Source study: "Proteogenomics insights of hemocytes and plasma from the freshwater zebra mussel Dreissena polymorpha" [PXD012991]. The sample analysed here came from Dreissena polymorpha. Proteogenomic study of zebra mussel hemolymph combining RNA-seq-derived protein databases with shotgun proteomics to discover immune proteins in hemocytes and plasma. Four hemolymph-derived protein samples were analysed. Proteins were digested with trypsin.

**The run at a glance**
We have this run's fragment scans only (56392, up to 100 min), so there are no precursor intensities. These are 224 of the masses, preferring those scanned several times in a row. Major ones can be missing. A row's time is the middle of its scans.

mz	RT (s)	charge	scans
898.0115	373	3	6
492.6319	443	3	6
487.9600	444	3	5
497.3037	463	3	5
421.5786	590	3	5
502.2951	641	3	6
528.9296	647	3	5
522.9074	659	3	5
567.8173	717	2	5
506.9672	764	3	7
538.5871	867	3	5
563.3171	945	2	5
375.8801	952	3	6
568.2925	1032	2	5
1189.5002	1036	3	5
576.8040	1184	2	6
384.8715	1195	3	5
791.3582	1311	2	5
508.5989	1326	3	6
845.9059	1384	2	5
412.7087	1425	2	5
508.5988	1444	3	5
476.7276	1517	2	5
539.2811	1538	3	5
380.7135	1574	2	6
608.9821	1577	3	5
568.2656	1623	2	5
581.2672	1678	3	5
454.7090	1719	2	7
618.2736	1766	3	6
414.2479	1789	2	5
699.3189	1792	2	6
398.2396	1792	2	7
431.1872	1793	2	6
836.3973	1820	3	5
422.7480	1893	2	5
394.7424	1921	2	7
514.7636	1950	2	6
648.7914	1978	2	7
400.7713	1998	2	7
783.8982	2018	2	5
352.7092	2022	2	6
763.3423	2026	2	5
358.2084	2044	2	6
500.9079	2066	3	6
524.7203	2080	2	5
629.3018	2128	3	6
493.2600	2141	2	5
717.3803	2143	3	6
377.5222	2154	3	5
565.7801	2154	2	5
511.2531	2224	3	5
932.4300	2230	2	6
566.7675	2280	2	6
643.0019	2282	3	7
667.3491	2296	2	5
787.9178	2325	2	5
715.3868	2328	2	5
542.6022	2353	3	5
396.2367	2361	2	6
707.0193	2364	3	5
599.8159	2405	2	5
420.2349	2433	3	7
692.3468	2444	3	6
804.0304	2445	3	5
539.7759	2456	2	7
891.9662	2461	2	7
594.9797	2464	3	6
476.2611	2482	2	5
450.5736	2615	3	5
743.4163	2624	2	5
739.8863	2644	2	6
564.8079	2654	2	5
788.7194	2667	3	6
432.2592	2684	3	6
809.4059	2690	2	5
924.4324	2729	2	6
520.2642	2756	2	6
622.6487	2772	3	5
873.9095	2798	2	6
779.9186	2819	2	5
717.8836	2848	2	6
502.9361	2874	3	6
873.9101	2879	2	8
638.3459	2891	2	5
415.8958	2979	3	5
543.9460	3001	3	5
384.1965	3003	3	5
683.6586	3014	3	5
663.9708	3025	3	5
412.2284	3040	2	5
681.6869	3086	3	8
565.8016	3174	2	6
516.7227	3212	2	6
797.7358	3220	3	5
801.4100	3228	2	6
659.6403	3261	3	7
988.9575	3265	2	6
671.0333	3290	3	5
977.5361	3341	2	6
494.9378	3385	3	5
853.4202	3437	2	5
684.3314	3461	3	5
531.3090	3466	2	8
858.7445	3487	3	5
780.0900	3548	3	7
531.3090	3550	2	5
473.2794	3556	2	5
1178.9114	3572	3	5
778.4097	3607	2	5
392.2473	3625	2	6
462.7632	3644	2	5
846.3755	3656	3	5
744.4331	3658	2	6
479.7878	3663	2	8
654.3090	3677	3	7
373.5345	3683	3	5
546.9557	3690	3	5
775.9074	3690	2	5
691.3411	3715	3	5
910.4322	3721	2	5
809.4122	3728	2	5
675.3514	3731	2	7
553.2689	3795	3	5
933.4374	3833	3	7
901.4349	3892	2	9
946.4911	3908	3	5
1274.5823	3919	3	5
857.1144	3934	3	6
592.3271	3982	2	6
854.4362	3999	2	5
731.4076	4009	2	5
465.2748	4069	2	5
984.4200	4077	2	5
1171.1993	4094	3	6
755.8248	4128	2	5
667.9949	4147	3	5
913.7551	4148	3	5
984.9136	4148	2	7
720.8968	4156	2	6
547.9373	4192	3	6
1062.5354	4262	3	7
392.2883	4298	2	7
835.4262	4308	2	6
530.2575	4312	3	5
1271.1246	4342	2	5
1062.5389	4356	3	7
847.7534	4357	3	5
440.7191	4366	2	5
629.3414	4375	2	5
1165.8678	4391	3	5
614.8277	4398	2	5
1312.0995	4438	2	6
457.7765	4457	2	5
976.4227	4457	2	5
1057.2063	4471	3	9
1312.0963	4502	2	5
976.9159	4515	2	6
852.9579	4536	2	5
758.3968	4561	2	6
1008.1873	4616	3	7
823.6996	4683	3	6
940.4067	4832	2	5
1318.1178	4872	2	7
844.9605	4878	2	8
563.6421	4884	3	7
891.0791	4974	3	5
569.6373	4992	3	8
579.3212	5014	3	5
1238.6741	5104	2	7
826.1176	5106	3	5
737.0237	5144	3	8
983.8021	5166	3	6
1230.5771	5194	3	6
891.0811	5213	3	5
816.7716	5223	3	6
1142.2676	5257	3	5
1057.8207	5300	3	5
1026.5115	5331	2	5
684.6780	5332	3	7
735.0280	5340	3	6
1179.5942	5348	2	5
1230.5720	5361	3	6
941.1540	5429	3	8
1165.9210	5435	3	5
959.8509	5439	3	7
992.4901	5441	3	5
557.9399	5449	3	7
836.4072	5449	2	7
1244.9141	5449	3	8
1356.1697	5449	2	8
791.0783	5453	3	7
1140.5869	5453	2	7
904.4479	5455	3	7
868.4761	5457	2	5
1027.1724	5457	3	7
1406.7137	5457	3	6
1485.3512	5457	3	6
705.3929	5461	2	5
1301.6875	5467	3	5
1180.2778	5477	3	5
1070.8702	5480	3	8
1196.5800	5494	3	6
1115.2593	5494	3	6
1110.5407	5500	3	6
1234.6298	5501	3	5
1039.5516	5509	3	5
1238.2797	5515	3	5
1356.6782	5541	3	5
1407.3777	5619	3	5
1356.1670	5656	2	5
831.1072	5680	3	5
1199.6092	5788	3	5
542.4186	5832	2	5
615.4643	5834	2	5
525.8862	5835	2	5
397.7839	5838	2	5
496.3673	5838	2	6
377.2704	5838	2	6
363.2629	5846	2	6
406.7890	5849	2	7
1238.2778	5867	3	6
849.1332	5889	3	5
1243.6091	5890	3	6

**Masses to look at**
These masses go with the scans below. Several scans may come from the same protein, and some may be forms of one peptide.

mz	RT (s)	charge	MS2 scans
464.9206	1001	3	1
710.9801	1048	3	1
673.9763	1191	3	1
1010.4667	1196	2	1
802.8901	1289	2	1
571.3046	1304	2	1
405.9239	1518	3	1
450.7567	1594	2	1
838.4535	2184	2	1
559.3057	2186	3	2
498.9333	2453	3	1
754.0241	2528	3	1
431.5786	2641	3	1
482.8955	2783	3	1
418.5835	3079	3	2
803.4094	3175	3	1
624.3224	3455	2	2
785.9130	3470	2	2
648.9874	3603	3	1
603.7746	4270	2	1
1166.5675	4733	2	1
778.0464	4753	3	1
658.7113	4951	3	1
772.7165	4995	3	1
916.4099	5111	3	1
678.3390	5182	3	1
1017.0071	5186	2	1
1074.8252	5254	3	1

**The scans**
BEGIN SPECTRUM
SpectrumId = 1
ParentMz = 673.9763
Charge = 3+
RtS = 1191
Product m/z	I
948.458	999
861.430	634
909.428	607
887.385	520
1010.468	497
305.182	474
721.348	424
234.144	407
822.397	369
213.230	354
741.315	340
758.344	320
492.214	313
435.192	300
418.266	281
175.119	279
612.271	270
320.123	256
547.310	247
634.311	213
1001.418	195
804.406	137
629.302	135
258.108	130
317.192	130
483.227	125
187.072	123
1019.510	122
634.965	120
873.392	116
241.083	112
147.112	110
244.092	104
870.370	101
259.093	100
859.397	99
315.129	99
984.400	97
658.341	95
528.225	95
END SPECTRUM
Peak labels: y1+ +K 147.112, y2+ +S 234.144, y3+ +A 305.182, y4+ +L 418.266, y5+ +E 547.310, y7+ +EQ 804.406, y8+ +G 861.430, y9+ +S 948.458, y10+ +A 1019.510, b5+ 629.302, b6+ +E 758.344, b7+ +E 887.385, b8+ +N 1001.418, y6-NH3+ 658.341, b4-NH3+ 483.227, b5-NH3+ 612.271, b6-NH3+ 741.315, b7-NH3+ 870.370, b7-H2O++ 435.192, b8-NH3+ 984.400, b8-H2O++ 492.214, b9-NH3++ 528.225, internal GE 187.072, internal EE-H2O 241.083, internal EN 244.092, internal QE 258.108, internal EE 259.093, internal ENA 315.129
Proposed peptide: QSRQEEENASGEQELASK, near certain, 99%
Probably mixed in: SSYTSTSTTDAAR (2+), giving y1+ 175.119, y3+ 317.192, y6+ 634.311, y7+ 721.348, y8+ 822.397, y9+ 909.428, y10+ 1010.468

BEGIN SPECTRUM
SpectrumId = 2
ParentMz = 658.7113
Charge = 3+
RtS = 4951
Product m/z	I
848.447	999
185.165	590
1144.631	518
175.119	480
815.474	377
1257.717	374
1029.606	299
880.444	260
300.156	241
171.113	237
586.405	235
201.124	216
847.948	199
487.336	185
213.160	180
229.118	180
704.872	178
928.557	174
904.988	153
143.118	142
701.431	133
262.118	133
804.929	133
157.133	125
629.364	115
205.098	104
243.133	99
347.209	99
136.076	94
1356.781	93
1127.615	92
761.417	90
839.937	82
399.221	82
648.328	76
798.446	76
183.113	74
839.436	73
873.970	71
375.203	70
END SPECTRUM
Peak labels: y1+ +R 175.119, y4+ +ALK 487.336, y5+ +V 586.405, y6+ +D 701.431, y7+ +N 815.474, y8+ +L 928.557, y9+ +T 1029.606, y10+ +D 1144.631, y11+ +I 1257.717, y11++ 629.364, y12+ +V 1356.781, b2+ +LG 171.113, b4+ +FG 375.203, y7-NH3+ 798.446, y10-NH3+ 1127.615, a2+ 143.118, a4+ 347.209, internal VI-CO 185.165, internal EV-CO 201.124, internal GF 205.098, internal VI 213.160, internal EV 229.118, internal LE 243.133, internal GFG 262.118, internal GLE 300.156, internal GLEV 399.221
Proposed peptide: LGFGLEVIDTLNDVALKR at M+1, near certain, 99%

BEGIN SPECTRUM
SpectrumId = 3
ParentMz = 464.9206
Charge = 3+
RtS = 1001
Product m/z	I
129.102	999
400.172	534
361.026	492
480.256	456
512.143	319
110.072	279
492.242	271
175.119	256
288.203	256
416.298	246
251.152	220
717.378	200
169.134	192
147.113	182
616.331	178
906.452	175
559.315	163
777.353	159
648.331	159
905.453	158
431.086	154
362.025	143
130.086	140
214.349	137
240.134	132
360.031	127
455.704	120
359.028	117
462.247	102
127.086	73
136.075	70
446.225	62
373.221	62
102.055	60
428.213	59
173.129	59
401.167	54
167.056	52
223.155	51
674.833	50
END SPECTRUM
Peak labels: y1+ +K 147.113, y5+ 616.331, y6+ +T 717.378, b2+ +HL 251.152, b4+ +TQ 480.256, y1-H2O+ 129.102, y1-NH3+ 130.086, b4-H2O+ 462.247, a2+ 223.155, imm(E) 102.055, imm(H) 110.072
Proposed peptide: HLTQPVTPDEKK, very likely, 90%

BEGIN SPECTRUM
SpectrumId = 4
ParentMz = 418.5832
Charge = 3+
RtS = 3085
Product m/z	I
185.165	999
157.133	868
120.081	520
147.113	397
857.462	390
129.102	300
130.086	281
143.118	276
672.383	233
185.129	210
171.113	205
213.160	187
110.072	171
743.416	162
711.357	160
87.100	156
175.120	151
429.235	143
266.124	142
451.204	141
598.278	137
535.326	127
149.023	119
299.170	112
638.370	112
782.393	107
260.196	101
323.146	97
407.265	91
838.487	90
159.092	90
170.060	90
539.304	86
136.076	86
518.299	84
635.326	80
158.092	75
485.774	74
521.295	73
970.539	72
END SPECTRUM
Peak labels: y1+ +K 147.113, y2+ +L 260.196, y3+ +F 407.265, y4+ +Q 535.326, y5+ +H 672.383, y6+ +A 743.416, y7+ +N 857.462, y7++ 429.235, y8+ +I 970.539, y8++ 485.774, y9++ +A 521.295, b2+ +IV 213.160, y1-H2O+ 129.102, y1-NH3+ 130.086, y4-NH3+ 518.299, a2+ 185.165, internal VA-CO 143.118, internal AI-CO 157.133, internal VA 171.113, internal AI 185.129, internal HQ 266.124, internal AIN 299.170, internal NAH 323.146, internal NAHQ 451.204, imm(H) 110.072, imm(F) 120.081
Proposed peptide: IVAINAHQFLK, near certain, 99%

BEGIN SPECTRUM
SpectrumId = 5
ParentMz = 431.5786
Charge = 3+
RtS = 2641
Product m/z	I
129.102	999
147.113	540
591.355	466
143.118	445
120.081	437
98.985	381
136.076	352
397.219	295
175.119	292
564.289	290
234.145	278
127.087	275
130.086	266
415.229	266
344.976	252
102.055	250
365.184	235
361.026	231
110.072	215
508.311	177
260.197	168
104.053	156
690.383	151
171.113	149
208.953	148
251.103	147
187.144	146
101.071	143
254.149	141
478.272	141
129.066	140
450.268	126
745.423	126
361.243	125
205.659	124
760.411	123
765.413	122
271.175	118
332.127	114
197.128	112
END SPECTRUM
Peak labels: y1+ +K 147.113, y2+ +L 260.197, y3+ +T 361.243, y4+ +F 508.311, y6+ +EQ 765.413, b4+ 415.229, y1-H2O+ 129.102, y1-NH3+ 130.086, b4-H2O+ 397.219, imm(Q) 101.071, imm(E) 102.055, imm(F) 120.081
Proposed peptide: KANTLEQFTLK, near certain, 99%

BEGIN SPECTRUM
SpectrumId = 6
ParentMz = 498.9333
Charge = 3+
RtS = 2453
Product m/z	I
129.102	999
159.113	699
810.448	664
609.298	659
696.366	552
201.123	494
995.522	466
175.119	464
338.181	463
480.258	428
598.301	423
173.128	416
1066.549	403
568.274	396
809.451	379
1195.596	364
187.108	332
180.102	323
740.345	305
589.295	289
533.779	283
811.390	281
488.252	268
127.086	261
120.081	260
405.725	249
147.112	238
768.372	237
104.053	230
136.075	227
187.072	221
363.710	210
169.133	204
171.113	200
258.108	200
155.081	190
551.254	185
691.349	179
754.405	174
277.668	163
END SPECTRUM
Peak labels: y1+ +R 175.119, y2+ +Y 338.181, y4+ +TE 568.274, y5+ +K 696.366, y6+ +I 809.451, y8+ +GE 995.522, y9+ +A 1066.549, y9++ 533.779, y10+ +E 1195.596, y10++ 598.301, y12++ +SV 691.349, b2+ +IS 201.123, y10-H2O++ 589.295, a2+ 173.128, internal SV-CO 159.113, internal GE 187.072, internal SV 187.108, internal EAG 258.108, imm(Y) 136.075
Proposed peptide: ISVEAGEIKTEYR, near certain, 99%

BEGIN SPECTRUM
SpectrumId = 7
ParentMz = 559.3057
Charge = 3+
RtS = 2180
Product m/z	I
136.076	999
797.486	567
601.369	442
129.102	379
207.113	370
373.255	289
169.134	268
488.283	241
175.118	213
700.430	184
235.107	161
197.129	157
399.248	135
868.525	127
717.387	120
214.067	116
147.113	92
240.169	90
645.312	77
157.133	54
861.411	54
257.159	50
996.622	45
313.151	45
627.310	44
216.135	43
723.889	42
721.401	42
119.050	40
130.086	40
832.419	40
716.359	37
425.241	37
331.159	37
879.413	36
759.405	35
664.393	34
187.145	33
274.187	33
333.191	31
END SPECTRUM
Peak labels: y1+ +R 175.118, y2+ +V 274.187, y3+ +V 373.255, y4+ +D 488.283, y5+ +I 601.369, y6+ +V 700.430, y7+ +P 797.486, y7++ 399.248, y8+ +A 868.525, y9+ +K 996.622, y13++ 721.401, b2+ +YA 235.107, b8+ 879.413, y2-NH3+ 257.159, b8-H2O+ 861.411, a2+ 207.113, internal PV-CO 169.134, internal PV 197.129, internal SK 216.135, internal DSK-H2O 313.151, internal DSK 331.159, internal PVID 425.241, imm(Y) 136.076
Proposed peptide: YADSKDKAPVIDVVR, near certain, 99%

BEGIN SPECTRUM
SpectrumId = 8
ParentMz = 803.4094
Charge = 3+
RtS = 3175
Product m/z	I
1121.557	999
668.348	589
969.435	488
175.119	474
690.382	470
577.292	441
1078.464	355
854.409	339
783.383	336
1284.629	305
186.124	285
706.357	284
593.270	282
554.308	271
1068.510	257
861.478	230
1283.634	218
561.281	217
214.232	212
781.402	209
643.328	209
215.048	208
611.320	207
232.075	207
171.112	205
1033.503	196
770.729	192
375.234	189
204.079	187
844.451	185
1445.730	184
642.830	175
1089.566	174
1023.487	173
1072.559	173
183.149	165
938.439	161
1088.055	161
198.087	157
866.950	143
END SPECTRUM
Peak labels: y1+ +R 175.119, y10+ 1121.557, y10++ 561.281, b2+ +GK 186.124
Proposed peptide: GKEDALVTLNM(+15.99)VPGESVYGEKR, toss-up, 60%

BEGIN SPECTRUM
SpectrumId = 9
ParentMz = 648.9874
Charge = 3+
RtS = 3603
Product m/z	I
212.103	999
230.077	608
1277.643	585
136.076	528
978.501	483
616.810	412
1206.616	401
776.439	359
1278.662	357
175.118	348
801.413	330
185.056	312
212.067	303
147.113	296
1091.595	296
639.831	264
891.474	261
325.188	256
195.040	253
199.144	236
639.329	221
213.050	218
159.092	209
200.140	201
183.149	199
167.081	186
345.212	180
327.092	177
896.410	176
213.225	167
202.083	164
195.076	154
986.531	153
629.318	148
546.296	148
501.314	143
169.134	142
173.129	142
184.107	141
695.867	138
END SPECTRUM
Peak labels: y1+ +K 147.113, y3+ +PT 345.212, y4+ +R 501.314, y6+ +QF 776.439, y7+ +D 891.474, y8+ +S 978.501, y9+ +L 1091.595, y9++ 546.296, y10+ +D 1206.616, y11+ +A 1277.643, y11++ 639.329, y12++ +I 695.867, y14++ +PN 801.413, b2+ +DN 230.077, b2-H2O+ 212.067, b2-NH3+ 213.050, b3-NH3+ 327.092, a2+ 202.083, internal NP-CO 184.107, internal NP 212.103, internal PNI 325.188, y11++ M+1 639.831
Proposed peptide: DNNPNIADLSDQFRPTK, near certain, 99%

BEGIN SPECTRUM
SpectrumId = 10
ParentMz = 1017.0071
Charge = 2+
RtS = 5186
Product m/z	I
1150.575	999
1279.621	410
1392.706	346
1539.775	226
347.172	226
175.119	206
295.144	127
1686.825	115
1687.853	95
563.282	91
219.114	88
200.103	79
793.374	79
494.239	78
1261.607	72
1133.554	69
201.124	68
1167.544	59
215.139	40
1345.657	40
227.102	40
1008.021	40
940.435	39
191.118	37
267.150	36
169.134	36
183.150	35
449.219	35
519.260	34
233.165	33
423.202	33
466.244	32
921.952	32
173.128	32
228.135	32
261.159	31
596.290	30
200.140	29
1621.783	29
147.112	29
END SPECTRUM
Peak labels: y1+ +R 175.119, y5+ 563.282, y7+ +TE 793.374, y8+ +F 940.435, y10+ +PL 1150.575, y11+ +E 1279.621, y12+ +L 1392.706, y13+ +F 1539.775, y14+ +F 1686.825, b2+ +FA 219.114, b3+ +Q 347.172, b4+ +F 494.239, y10-NH3+ 1133.554, y11-H2O+ 1261.607, a2+ 191.118, a4+ 466.244, internal AQ 200.103, internal EP 227.102, internal FL-CO 233.165, internal FL 261.159, internal FF-CO 267.150, internal FF 295.144, internal QFF 423.202
Proposed peptide: FAQFFLEPLFTESATER, near certain, 99%

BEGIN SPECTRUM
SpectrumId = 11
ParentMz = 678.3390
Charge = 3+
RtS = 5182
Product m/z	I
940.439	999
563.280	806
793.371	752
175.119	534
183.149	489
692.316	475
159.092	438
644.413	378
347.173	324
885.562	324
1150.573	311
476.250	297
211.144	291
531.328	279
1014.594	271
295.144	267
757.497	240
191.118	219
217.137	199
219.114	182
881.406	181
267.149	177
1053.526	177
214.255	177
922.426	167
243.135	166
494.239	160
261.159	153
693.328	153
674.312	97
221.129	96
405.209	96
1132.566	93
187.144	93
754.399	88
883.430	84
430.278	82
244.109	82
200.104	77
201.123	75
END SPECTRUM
The same neutral mass as scan 10, at another charge and at about the same time. Shared peaks include scan 10's b2+, b3+, b4+, y1+, y5+, y7+, y8+ and y10+.
Peak labels: y1+ +R 175.119, y3+ +TE 405.209, y4+ +A 476.250, y5+ +S 563.280, y6+ +E 692.316, y7+ +T 793.371, y8+ +F 940.439, y9+ +L 1053.526, y10+ +P 1150.573, b2+ +FA 219.114, b3+ +Q 347.173, b4+ +F 494.239, b6+ +FL 754.399, b7+ +E 883.430, y6-H2O+ 674.312, y8-H2O+ 922.426, y10-H2O+ 1132.566, a2+ 191.118, internal PL-CO 183.149, internal AQ 200.104, internal PL 211.144, internal LE 243.135, internal FL 261.159, internal FF-CO 267.149, internal FF 295.144
Proposed peptide: FAQFFLEPLFTESATER, near certain, 99%
Probably mixed in: VGWEQLLTAIAR (2+), giving y4+ 430.278, y5+ 531.328, y6+ 644.413, y7+ 757.497, y9+ 1014.594

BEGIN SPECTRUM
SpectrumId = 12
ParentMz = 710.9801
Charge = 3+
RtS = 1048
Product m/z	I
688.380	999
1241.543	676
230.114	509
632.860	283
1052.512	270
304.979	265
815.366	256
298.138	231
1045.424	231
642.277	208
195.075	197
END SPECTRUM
Peak labels: y8+ 815.366, y10+ +DD 1045.424, y12+ +PV 1241.543, b2+ +TQ 230.114, internal PAE 298.138
Proposed peptide: TQPAESSSTPVDDGSDSGHQK at M+1, toss-up, 60%

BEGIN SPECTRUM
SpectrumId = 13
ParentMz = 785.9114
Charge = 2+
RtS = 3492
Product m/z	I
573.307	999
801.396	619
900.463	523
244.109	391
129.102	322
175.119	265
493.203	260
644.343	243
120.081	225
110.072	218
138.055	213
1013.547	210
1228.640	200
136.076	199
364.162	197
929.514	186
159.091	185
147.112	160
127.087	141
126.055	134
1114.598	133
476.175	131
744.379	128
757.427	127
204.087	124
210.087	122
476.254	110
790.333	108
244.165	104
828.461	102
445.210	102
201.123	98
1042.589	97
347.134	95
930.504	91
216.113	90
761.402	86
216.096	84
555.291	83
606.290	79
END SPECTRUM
Peak labels: y1+ +R 175.119, y7+ 744.379, y8+ +G 801.396, y9+ +V 900.463, y10+ +L 1013.547, y11+ +T 1114.598, y12+ +N 1228.640, b2+ +GW 244.109, a2+ 216.113, imm(W) 159.091
Proposed peptide: GWVNTLVGGQQQGAR, near certain, 99%

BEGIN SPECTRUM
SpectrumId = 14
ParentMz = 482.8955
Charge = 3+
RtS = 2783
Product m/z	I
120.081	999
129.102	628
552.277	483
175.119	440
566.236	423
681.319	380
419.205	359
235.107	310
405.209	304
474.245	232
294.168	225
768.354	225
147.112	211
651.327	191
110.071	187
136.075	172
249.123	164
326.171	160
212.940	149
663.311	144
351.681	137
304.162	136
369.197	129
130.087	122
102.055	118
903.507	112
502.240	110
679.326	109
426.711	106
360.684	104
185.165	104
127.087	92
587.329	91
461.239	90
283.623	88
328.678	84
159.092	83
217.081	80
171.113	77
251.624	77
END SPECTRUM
Peak labels: y1+ +R 175.119, y2+ +E 304.162, y3+ +T 405.209, y4+ +F 552.277, y5+ +E 681.319, y6+ +S 768.354, b3+ +FRD 419.205, b4+ +M(+15.99) 566.236, b4++ 283.623, b5+ +L 679.326, y5-H2O+ 663.311, b4-CH4SO+ 502.240, a5+ 651.327, internal SE 217.081, internal FT 249.123, imm(E) 102.055, imm(F) 120.081
Proposed peptide: FRDM(+15.99)LSEFTER, near certain, 99%

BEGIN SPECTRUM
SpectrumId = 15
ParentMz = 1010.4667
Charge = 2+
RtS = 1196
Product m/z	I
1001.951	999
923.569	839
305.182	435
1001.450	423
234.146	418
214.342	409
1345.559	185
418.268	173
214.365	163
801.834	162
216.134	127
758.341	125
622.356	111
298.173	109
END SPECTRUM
The same neutral mass as scan 1, at another charge and at about the same time. The peaks in common include scan 1's b6+, y2+, y3+ and y4+.
Peak labels: y2+ +SK 234.146, y3+ +A 305.182, y4+ +L 418.268, b6+ 758.341, b12+ 1345.559, b14++ +QE 801.834, y2-H2O+ 216.134, parent-H2O++ 1001.450, parent-NH3++ 1001.951
Proposed peptide: QSRQEEENASGEQELASK, very likely, 90%

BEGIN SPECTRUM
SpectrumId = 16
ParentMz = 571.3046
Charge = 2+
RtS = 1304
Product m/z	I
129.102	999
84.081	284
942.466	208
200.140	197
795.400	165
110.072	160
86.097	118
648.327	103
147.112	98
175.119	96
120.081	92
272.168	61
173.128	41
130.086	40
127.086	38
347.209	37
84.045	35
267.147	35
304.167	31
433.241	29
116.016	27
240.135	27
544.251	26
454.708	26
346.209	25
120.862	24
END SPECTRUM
Peak labels: y1+ +K 147.112, y3+ +AQ 346.209, y4+ +S 433.241, y6+ +SQ 648.327, y7+ +F 795.400, y8+ +F 942.466, b2+ +AK 200.140, b3+ +F 347.209, y1-H2O+ 129.102, y1-NH3+ 130.086, imm(Q-NH3) 84.045, imm(K-NH3) 84.081, imm(F) 120.081
Proposed peptide: AKFFSQSAQK, near certain, 99%

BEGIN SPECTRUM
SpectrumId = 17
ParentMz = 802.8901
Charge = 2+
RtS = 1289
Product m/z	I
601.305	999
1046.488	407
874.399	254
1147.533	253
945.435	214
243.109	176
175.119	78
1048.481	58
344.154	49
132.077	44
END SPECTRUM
Peak labels: nothing assigned
Proposed peptide: unassigned

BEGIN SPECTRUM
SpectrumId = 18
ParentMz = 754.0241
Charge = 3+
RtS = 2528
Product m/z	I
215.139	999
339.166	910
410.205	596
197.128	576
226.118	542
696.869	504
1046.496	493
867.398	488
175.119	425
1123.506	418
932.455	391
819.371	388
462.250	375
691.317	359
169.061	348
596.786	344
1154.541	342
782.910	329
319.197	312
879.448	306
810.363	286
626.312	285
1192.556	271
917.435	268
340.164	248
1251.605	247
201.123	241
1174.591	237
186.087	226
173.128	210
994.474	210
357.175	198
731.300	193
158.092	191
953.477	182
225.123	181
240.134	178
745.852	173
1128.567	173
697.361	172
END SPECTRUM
Peak labels: y1+ +R 175.119, y3+ +TW 462.250, y5+ +ND 691.317, y6+ +Q 819.371, y7+ +L 932.455, y8+ +N 1046.496, y9+ +K 1174.591, y13++ 810.363, y14++ +N 867.398, b3+ +EIN 357.175, y1-NH3+ 158.092, b2-H2O+ 225.123, b3-H2O+ 339.166, b4-H2O+ 410.205, a2+ 215.139, internal NA 186.087
Proposed peptide: EINAVNSENDKNLQNDTWR, near certain, 99%

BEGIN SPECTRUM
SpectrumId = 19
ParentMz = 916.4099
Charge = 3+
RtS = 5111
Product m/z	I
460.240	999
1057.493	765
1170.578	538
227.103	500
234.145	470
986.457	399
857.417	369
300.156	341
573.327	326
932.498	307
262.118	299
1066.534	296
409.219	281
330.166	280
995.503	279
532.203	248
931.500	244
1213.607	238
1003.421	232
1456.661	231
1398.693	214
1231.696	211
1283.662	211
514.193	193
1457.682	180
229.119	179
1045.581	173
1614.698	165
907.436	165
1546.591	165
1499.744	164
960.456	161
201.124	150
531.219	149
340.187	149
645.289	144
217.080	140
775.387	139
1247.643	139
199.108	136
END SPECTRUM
Peak labels: y2+ +SK 234.145, y4+ +PE 460.240, y5+ +L 573.327, y7+ +SD 775.387, y9+ +GQ 960.456, y15+ 1614.698, y18++ +DEF 1003.421, b3+ +DAL 300.156, b8+ 857.417, b9+ +E 986.457, internal LTD 330.166, internal LPE 340.187
Proposed peptide: DALTDLLDEFGTDDHEGQSDLPESK, very likely, 90%

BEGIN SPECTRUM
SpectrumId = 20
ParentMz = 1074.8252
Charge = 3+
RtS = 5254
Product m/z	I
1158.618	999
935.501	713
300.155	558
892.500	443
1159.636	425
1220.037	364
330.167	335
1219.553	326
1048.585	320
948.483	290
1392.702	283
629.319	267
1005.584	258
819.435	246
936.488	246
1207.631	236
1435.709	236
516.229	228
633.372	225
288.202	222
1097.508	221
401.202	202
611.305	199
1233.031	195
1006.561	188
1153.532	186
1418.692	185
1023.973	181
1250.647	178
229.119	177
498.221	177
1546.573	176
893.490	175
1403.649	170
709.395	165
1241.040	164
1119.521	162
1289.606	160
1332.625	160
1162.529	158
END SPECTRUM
Peak labels: y2+ +LR 288.202, y5+ +SK(+43.01)Y 709.395, y7+ +PE 935.501, y8+ +L 1048.585, y10+ +SD 1250.647, y12+ +GQ 1435.709, y21++ 1241.040, b3+ +DAL 300.155, b4+ +T 401.202, b5+ +D 516.229, b6+ +L 629.319, y12-NH3+ 1418.692, b5-H2O+ 498.221, b6-H2O+ 611.305, internal LTD 330.167
Proposed peptide: DALTDLLDEFGTDDHEGQSDLPESK(+43.01)YLR, long shot, 30%

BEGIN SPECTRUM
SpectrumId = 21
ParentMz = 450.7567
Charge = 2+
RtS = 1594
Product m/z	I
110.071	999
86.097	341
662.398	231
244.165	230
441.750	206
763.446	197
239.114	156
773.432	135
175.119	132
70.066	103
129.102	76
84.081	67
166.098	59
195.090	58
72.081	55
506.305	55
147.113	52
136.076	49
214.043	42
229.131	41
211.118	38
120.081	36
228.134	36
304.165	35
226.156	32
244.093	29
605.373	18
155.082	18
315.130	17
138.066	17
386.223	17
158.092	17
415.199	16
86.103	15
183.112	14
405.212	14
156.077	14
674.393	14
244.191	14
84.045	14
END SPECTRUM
Peak labels: y1+ +R 175.119, y4+ +FIA 506.305, y5+ +V 605.373, y6+ +G 662.398, y7+ +T 763.446, b2+ +HT 239.114, y1-NH3+ 158.092, y2-NH3+ 229.131, a2+ 211.118, parent-H2O++ 441.750, internal GVF 304.165, internal TGVF 405.212, imm(V) 72.081, imm(L/I) 86.097, imm(H) 110.071, imm(F) 120.081
Proposed peptide: HTGVFIAR, near certain, 99%

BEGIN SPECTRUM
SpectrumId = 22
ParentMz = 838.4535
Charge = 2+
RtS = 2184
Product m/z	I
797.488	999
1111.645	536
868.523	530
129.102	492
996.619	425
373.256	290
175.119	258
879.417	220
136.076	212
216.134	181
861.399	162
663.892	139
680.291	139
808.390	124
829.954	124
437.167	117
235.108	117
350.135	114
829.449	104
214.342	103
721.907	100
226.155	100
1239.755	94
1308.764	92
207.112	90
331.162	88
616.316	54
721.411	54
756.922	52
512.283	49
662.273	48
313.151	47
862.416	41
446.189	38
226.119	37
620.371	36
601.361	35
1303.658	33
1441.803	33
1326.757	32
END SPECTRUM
The same neutral mass as scan 7, at another charge and at about the same time. Recurring here: that scan's b8+, y1+, y3+, y5+, y7+, y8+, y9+ and y13++.
Peak labels: y1+ +R 175.119, y3+ +VV 373.256, y5+ +ID 601.361, y7+ +PV 797.488, y8+ +A 868.523, y9+ +K 996.619, y10+ +D 1111.645, y11+ +K 1239.755, y11++ 620.371, y12+ +S 1326.757, y12++ 663.892, y13+ +D 1441.803, y13++ 721.411, y14++ +A 756.922, b2+ +YA 235.108, b3+ +D 350.135, b4+ +S 437.167, b6+ +KD 680.291, b7+ +K 808.390, b8+ +A 879.417, b12+ 1303.658, y12-H2O+ 1308.764, b6-H2O+ 662.273, b8-H2O+ 861.399, a2+ 207.112, parent-H2O++ 829.449, internal SK 216.134, internal DSK-H2O 313.151, internal DSK 331.162, internal DSKD 446.189, imm(Y) 136.076, parent-H2O++ M+1 829.954
Proposed peptide: YADSKDKAPVIDVVR, near certain, 99%

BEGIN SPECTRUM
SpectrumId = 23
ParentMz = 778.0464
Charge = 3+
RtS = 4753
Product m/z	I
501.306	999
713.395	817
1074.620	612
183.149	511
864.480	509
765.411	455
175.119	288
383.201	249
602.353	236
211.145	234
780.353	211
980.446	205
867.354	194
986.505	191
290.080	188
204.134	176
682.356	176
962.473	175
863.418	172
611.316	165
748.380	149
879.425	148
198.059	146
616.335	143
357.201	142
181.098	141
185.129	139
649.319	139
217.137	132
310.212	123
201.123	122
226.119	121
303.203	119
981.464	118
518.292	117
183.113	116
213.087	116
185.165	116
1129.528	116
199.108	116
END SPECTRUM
Peak labels: y2+ +GK 204.134, y3+ +V 303.203, y5+ +PT 501.306, y6+ +T 602.353, y7+ +Y 765.411, y8+ +V 864.480, y10+ +PI 1074.620, b2+ +AL 185.129, b7+ 867.354, b8+ +L 980.446, y7-NH3+ 748.380, internal TP-H2O 181.098, internal TV-H2O 183.113, internal PI-CO 183.149, internal TP 199.108, internal TV 201.123, internal PI 211.145, internal C(+57.02)E 290.080, internal PIV 310.212
Proposed peptide: ALC(+57.02)EYTELMM(+15.99)PIVYTPTVGK, toss-up, 60%; or ALC(+57.02)EYTELM(+15.99)MPIVYTPTVGK, long shot, 35%
The doubt is over which residue is modified.

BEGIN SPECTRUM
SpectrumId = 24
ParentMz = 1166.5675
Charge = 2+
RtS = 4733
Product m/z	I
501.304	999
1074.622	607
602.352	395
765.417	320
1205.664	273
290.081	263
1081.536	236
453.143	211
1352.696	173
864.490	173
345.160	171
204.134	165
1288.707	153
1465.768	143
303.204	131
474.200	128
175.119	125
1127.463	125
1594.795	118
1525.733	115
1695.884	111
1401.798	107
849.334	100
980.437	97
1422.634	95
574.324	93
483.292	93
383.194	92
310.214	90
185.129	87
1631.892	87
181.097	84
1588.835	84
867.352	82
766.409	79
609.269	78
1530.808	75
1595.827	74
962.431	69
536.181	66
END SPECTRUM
Peak labels: y2+ +GK 204.134, y3+ +V 303.204, y5+ +PT 501.304, y6+ +T 602.352, y7+ +Y 765.417, y8+ +V 864.490, y10+ +PI 1074.622, y11+ +M 1205.664, y12+ +M(+15.99) 1352.696, y13+ +L 1465.768, y14+ +E 1594.795, y15+ +T 1695.884, b2+ +AL 185.129, b3+ +C(+57.02) 345.160, b4+ +E 474.200, b7+ +YTE 867.352, b8+ +L 980.437, b9+ +M(+15.99) 1127.463, y5-H2O+ 483.292, b7-H2O+ 849.334, b8-H2O+ 962.431, internal C(+57.02)E 290.081, internal PIV 310.214, internal C(+57.02)EY 453.143, internal PIVYT 574.324
Proposed peptide: ALC(+57.02)EYTELM(+15.99)MPIVYTPTVGK, near certain, 98%

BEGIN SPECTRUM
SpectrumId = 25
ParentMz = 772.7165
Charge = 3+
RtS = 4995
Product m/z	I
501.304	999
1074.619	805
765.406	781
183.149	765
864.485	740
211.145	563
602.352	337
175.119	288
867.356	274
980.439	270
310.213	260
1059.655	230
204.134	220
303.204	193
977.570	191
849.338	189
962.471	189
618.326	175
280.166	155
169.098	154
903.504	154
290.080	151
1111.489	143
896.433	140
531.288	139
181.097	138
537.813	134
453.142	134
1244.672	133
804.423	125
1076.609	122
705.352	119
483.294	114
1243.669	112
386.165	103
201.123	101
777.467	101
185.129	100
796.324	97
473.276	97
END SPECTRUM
Compared with scan 24, this peptide measures about 15.99 Da lighter. Shared peaks include that scan's b7+, b8+, y2+, y3+, y5+, y6+, y8+ and y10+. Shifted by that mass: that scan's b9+ to 1111.489.
Peak labels: y2+ +GK 204.134, y3+ +V 303.204, y5+ +PT 501.304, y6+ +T 602.352, y8+ +VY 864.485, y9+ +I 977.570, y10+ +P 1074.619, y10++ 537.813, b2+ +AL 185.129, b7+ 867.356, b8+ +L 980.439, b9+ +M 1111.489, y5-H2O+ 483.294, b7-H2O+ 849.338, internal PI-CO 183.149, internal TV 201.123, internal PI 211.145, internal C(+57.02)E 290.080, internal PIV 310.213, internal C(+57.02)EY 453.142, internal PIVY 473.276
Proposed peptide: ALC(+57.02)EYTELMMPIVYTPTVGK, near certain, 99%

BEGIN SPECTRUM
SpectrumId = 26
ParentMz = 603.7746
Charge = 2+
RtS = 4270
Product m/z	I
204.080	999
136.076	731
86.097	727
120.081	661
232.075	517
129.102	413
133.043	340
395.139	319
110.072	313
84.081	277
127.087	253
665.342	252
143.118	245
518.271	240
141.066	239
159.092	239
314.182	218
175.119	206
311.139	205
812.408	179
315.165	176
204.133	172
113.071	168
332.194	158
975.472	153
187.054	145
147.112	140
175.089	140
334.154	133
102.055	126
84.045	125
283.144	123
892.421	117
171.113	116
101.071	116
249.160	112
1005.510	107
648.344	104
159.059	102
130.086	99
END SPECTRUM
Peak labels: y1+ +K 147.112, y2+ +G 204.133, y3+ +Q 332.194, y4+ +W 518.271, y5+ +F 665.342, y6+ +F 812.408, y7+ +Y 975.472, b2+ +C(+57.02)A 232.075, b3+ +Y 395.139, y1-H2O+ 129.102, y1-NH3+ 130.086, y3-H2O+ 314.182, y3-NH3+ 315.165, a1+ 133.043, a2+ 204.080, internal YF-CO 283.144, internal YF 311.139, internal FW 334.154, imm(Q-NH3) 84.045, imm(K-NH3) 84.081, imm(Q) 101.071, imm(F) 120.081, imm(Y) 136.076, imm(W) 159.092
Proposed peptide: C(+57.02)AYFFWQGK, near certain, 99%

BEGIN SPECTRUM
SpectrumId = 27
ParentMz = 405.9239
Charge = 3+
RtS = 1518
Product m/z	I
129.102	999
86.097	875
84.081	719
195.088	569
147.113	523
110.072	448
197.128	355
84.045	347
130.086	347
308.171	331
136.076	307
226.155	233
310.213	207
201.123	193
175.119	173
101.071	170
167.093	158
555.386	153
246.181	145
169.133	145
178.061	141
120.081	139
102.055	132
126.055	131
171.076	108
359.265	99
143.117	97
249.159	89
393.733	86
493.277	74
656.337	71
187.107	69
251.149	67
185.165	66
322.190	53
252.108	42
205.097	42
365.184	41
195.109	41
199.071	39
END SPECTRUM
Peak labels: y1+ +K 147.113, y2+ +V 246.181, y3+ +I 359.265, y5+ +PV 555.386, b2+ +GH 195.088, b3+ +L 308.171, y1-H2O+ 129.102, y1-NH3+ 130.086, b6-H2O++ 322.190, a2+ 167.093, internal PV-CO 169.133, internal PV 197.128, internal PK 226.155, internal HL 251.149, internal PVI 310.213, imm(Q-NH3) 84.045, imm(K-NH3) 84.081, imm(L/I) 86.097, imm(Q) 101.071, imm(H) 110.072
Proposed peptide: GHLPKQPVIVK, near certain, 99%

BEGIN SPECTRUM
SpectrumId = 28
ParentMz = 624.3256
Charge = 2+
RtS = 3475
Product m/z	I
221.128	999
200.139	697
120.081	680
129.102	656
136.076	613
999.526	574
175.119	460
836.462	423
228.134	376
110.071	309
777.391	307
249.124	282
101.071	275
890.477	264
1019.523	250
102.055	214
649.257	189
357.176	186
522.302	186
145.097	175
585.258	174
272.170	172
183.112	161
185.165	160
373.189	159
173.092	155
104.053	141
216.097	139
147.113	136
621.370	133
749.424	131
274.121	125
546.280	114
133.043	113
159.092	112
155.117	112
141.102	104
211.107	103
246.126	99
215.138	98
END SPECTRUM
Peak labels: y1+ +R 175.119, y4+ +YLA 522.302, y5+ +V 621.370, y6+ +Q 749.424, y7+ +S 836.462, y8+ +Y 999.526, b2+ +TF 249.124, a2+ 221.128, internal QV-CO 200.139, internal SQ 216.097, internal QV 228.134, imm(Q) 101.071, imm(F) 120.081, imm(Y) 136.076
Proposed peptide: TFYSQVYLAR, near certain, 99%

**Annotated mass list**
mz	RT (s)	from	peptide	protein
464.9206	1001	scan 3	HLTQPVTPDEKK	HP domain-containing protein (A0A9D4DGE7)
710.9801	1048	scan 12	TQPAESSSTPVDDGSDSGHQK at M+1 (uncertain)	HP domain-containing protein (A0A9D4DGE7), if the peptide is right
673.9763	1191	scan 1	QSRQEEENASGEQELASK	Pur-alpha (A0A9D4MUA2)
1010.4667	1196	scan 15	QSRQEEENASGEQELASK	Pur-alpha (A0A9D4MUA2)
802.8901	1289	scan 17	unassigned	-
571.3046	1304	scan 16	AKFFSQSAQK	Large ribosomal subunit protein uL15 (A0A9D4RZA9)
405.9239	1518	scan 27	GHLPKQPVIVK	Large ribosomal subunit protein uL15 (A0A9D4RZA9)
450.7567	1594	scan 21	HTGVFIAR	rRNA 2'-O-methyltransferase fibrillarin (A0A9D4HF98)
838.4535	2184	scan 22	YADSKDKAPVIDVVR	Large ribosomal subunit protein uL15 (A0A9D4RZA9)
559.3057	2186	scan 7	YADSKDKAPVIDVVR	Large ribosomal subunit protein uL15 (A0A9D4RZA9)
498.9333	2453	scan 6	ISVEAGEIKTEYR	rRNA 2'-O-methyltransferase fibrillarin (A0A9D4HF98)
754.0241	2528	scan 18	EINAVNSENDKNLQNDTWR	Insulin-degrading enzyme (A0A9D4EV98)
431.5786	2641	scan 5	KANTLEQFTLK	Major facilitator superfamily (MFS) profile domain-containing protein (A0A9D4R0J4)
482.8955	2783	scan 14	FRDM(+15.99)LSEFTER	Pur-alpha (A0A9D4MUA2)
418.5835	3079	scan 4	IVAINAHQFLK	rRNA 2'-O-methyltransferase fibrillarin (A0A9D4HF98)
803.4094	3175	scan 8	GKEDALVTLNM(+15.99)VPGESVYGEKR (uncertain)	rRNA 2'-O-methyltransferase fibrillarin (A0A9D4HF98), if the peptide is right
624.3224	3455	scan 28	TFYSQVYLAR	Major facilitator superfamily (MFS) profile domain-containing protein (A0A9D4R0J4)
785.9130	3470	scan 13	GWVNTLVGGQQQGAR	Insulin-degrading enzyme (A0A9D4EV98)
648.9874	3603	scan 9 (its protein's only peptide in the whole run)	DNNPNIADLSDQFRPTK	Mitochondria-eating protein C-terminal domain-containing protein (A0A9D4HWF8) (rests on one peptide)
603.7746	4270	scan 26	C(+57.02)AYFFWQGK	HP domain-containing protein (A0A9D4DGE7)
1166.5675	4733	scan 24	ALC(+57.02)EYTELM(+15.99)MPIVYTPTVGK	Malic enzyme N-terminal domain-containing protein (A0A9D4CID9)
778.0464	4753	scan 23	ALC(+57.02)EYTELMM(+15.99)PIVYTPTVGK (site uncertain)	Malic enzyme N-terminal domain-containing protein (A0A9D4CID9)
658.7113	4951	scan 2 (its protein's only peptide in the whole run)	LGFGLEVIDTLNDVALKR at M+1	Uncharacterized protein (A0A9D4K2D6) (rests on one peptide)
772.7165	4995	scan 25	ALC(+57.02)EYTELMMPIVYTPTVGK	Malic enzyme N-terminal domain-containing protein (A0A9D4CID9)
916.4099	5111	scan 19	DALTDLLDEFGTDDHEGQSDLPESK	Pur-alpha (A0A9D4MUA2)
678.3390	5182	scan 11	FAQFFLEPLFTESATER	Insulin-degrading enzyme (A0A9D4EV98)
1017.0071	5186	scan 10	FAQFFLEPLFTESATER	Insulin-degrading enzyme (A0A9D4EV98)
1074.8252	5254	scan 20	DALTDLLDEFGTDDHEGQSDLPESK(+43.01)YLR (only a guess)	Pur-alpha (A0A9D4MUA2), if the peptide is right

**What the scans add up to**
- Scans 1, 14, 15 and 19: 3 peptides of Pur-alpha (DPMN_006504, A0A9D4MUA2). These scans cover residues 19-36, 162-186 and 231-241 of its 247 residues. Scan 20 may belong here too.
- Scans 3 and 26: 2 peptides of HP domain-containing protein (DPMN_182050, A0A9D4DGE7). These scans cover residues 58-69 and 737-745 of its 1146 residues. Scan 12 may belong here too.
- Scans 4, 6 and 21: 3 peptides of rRNA 2'-O-methyltransferase fibrillarin (DPMN_058230, A0A9D4HF98). These scans cover residues 120-127, 150-162 and 272-282 of its 346 residues. Scan 8 may belong here too.
- Scans 5 and 28: 2 peptides of Major facilitator superfamily (MFS) profile domain-containing protein (DPMN_092020, A0A9D4R0J4). These scans cover residues 41-50 and 312-322 of its 564 residues.
- Scans 7, 16, 22 and 27: 3 peptides of Large ribosomal subunit protein uL15 (DPMN_008500, A0A9D4RZA9). These scans cover residues 90-104 and 114-134 of its 147 residues.
- Scans 10, 11, 13 and 18: 3 peptides of Insulin-degrading enzyme (DPMN_165406, A0A9D4EV98). These scans cover residues 124-159 and 313-327 of its 747 residues.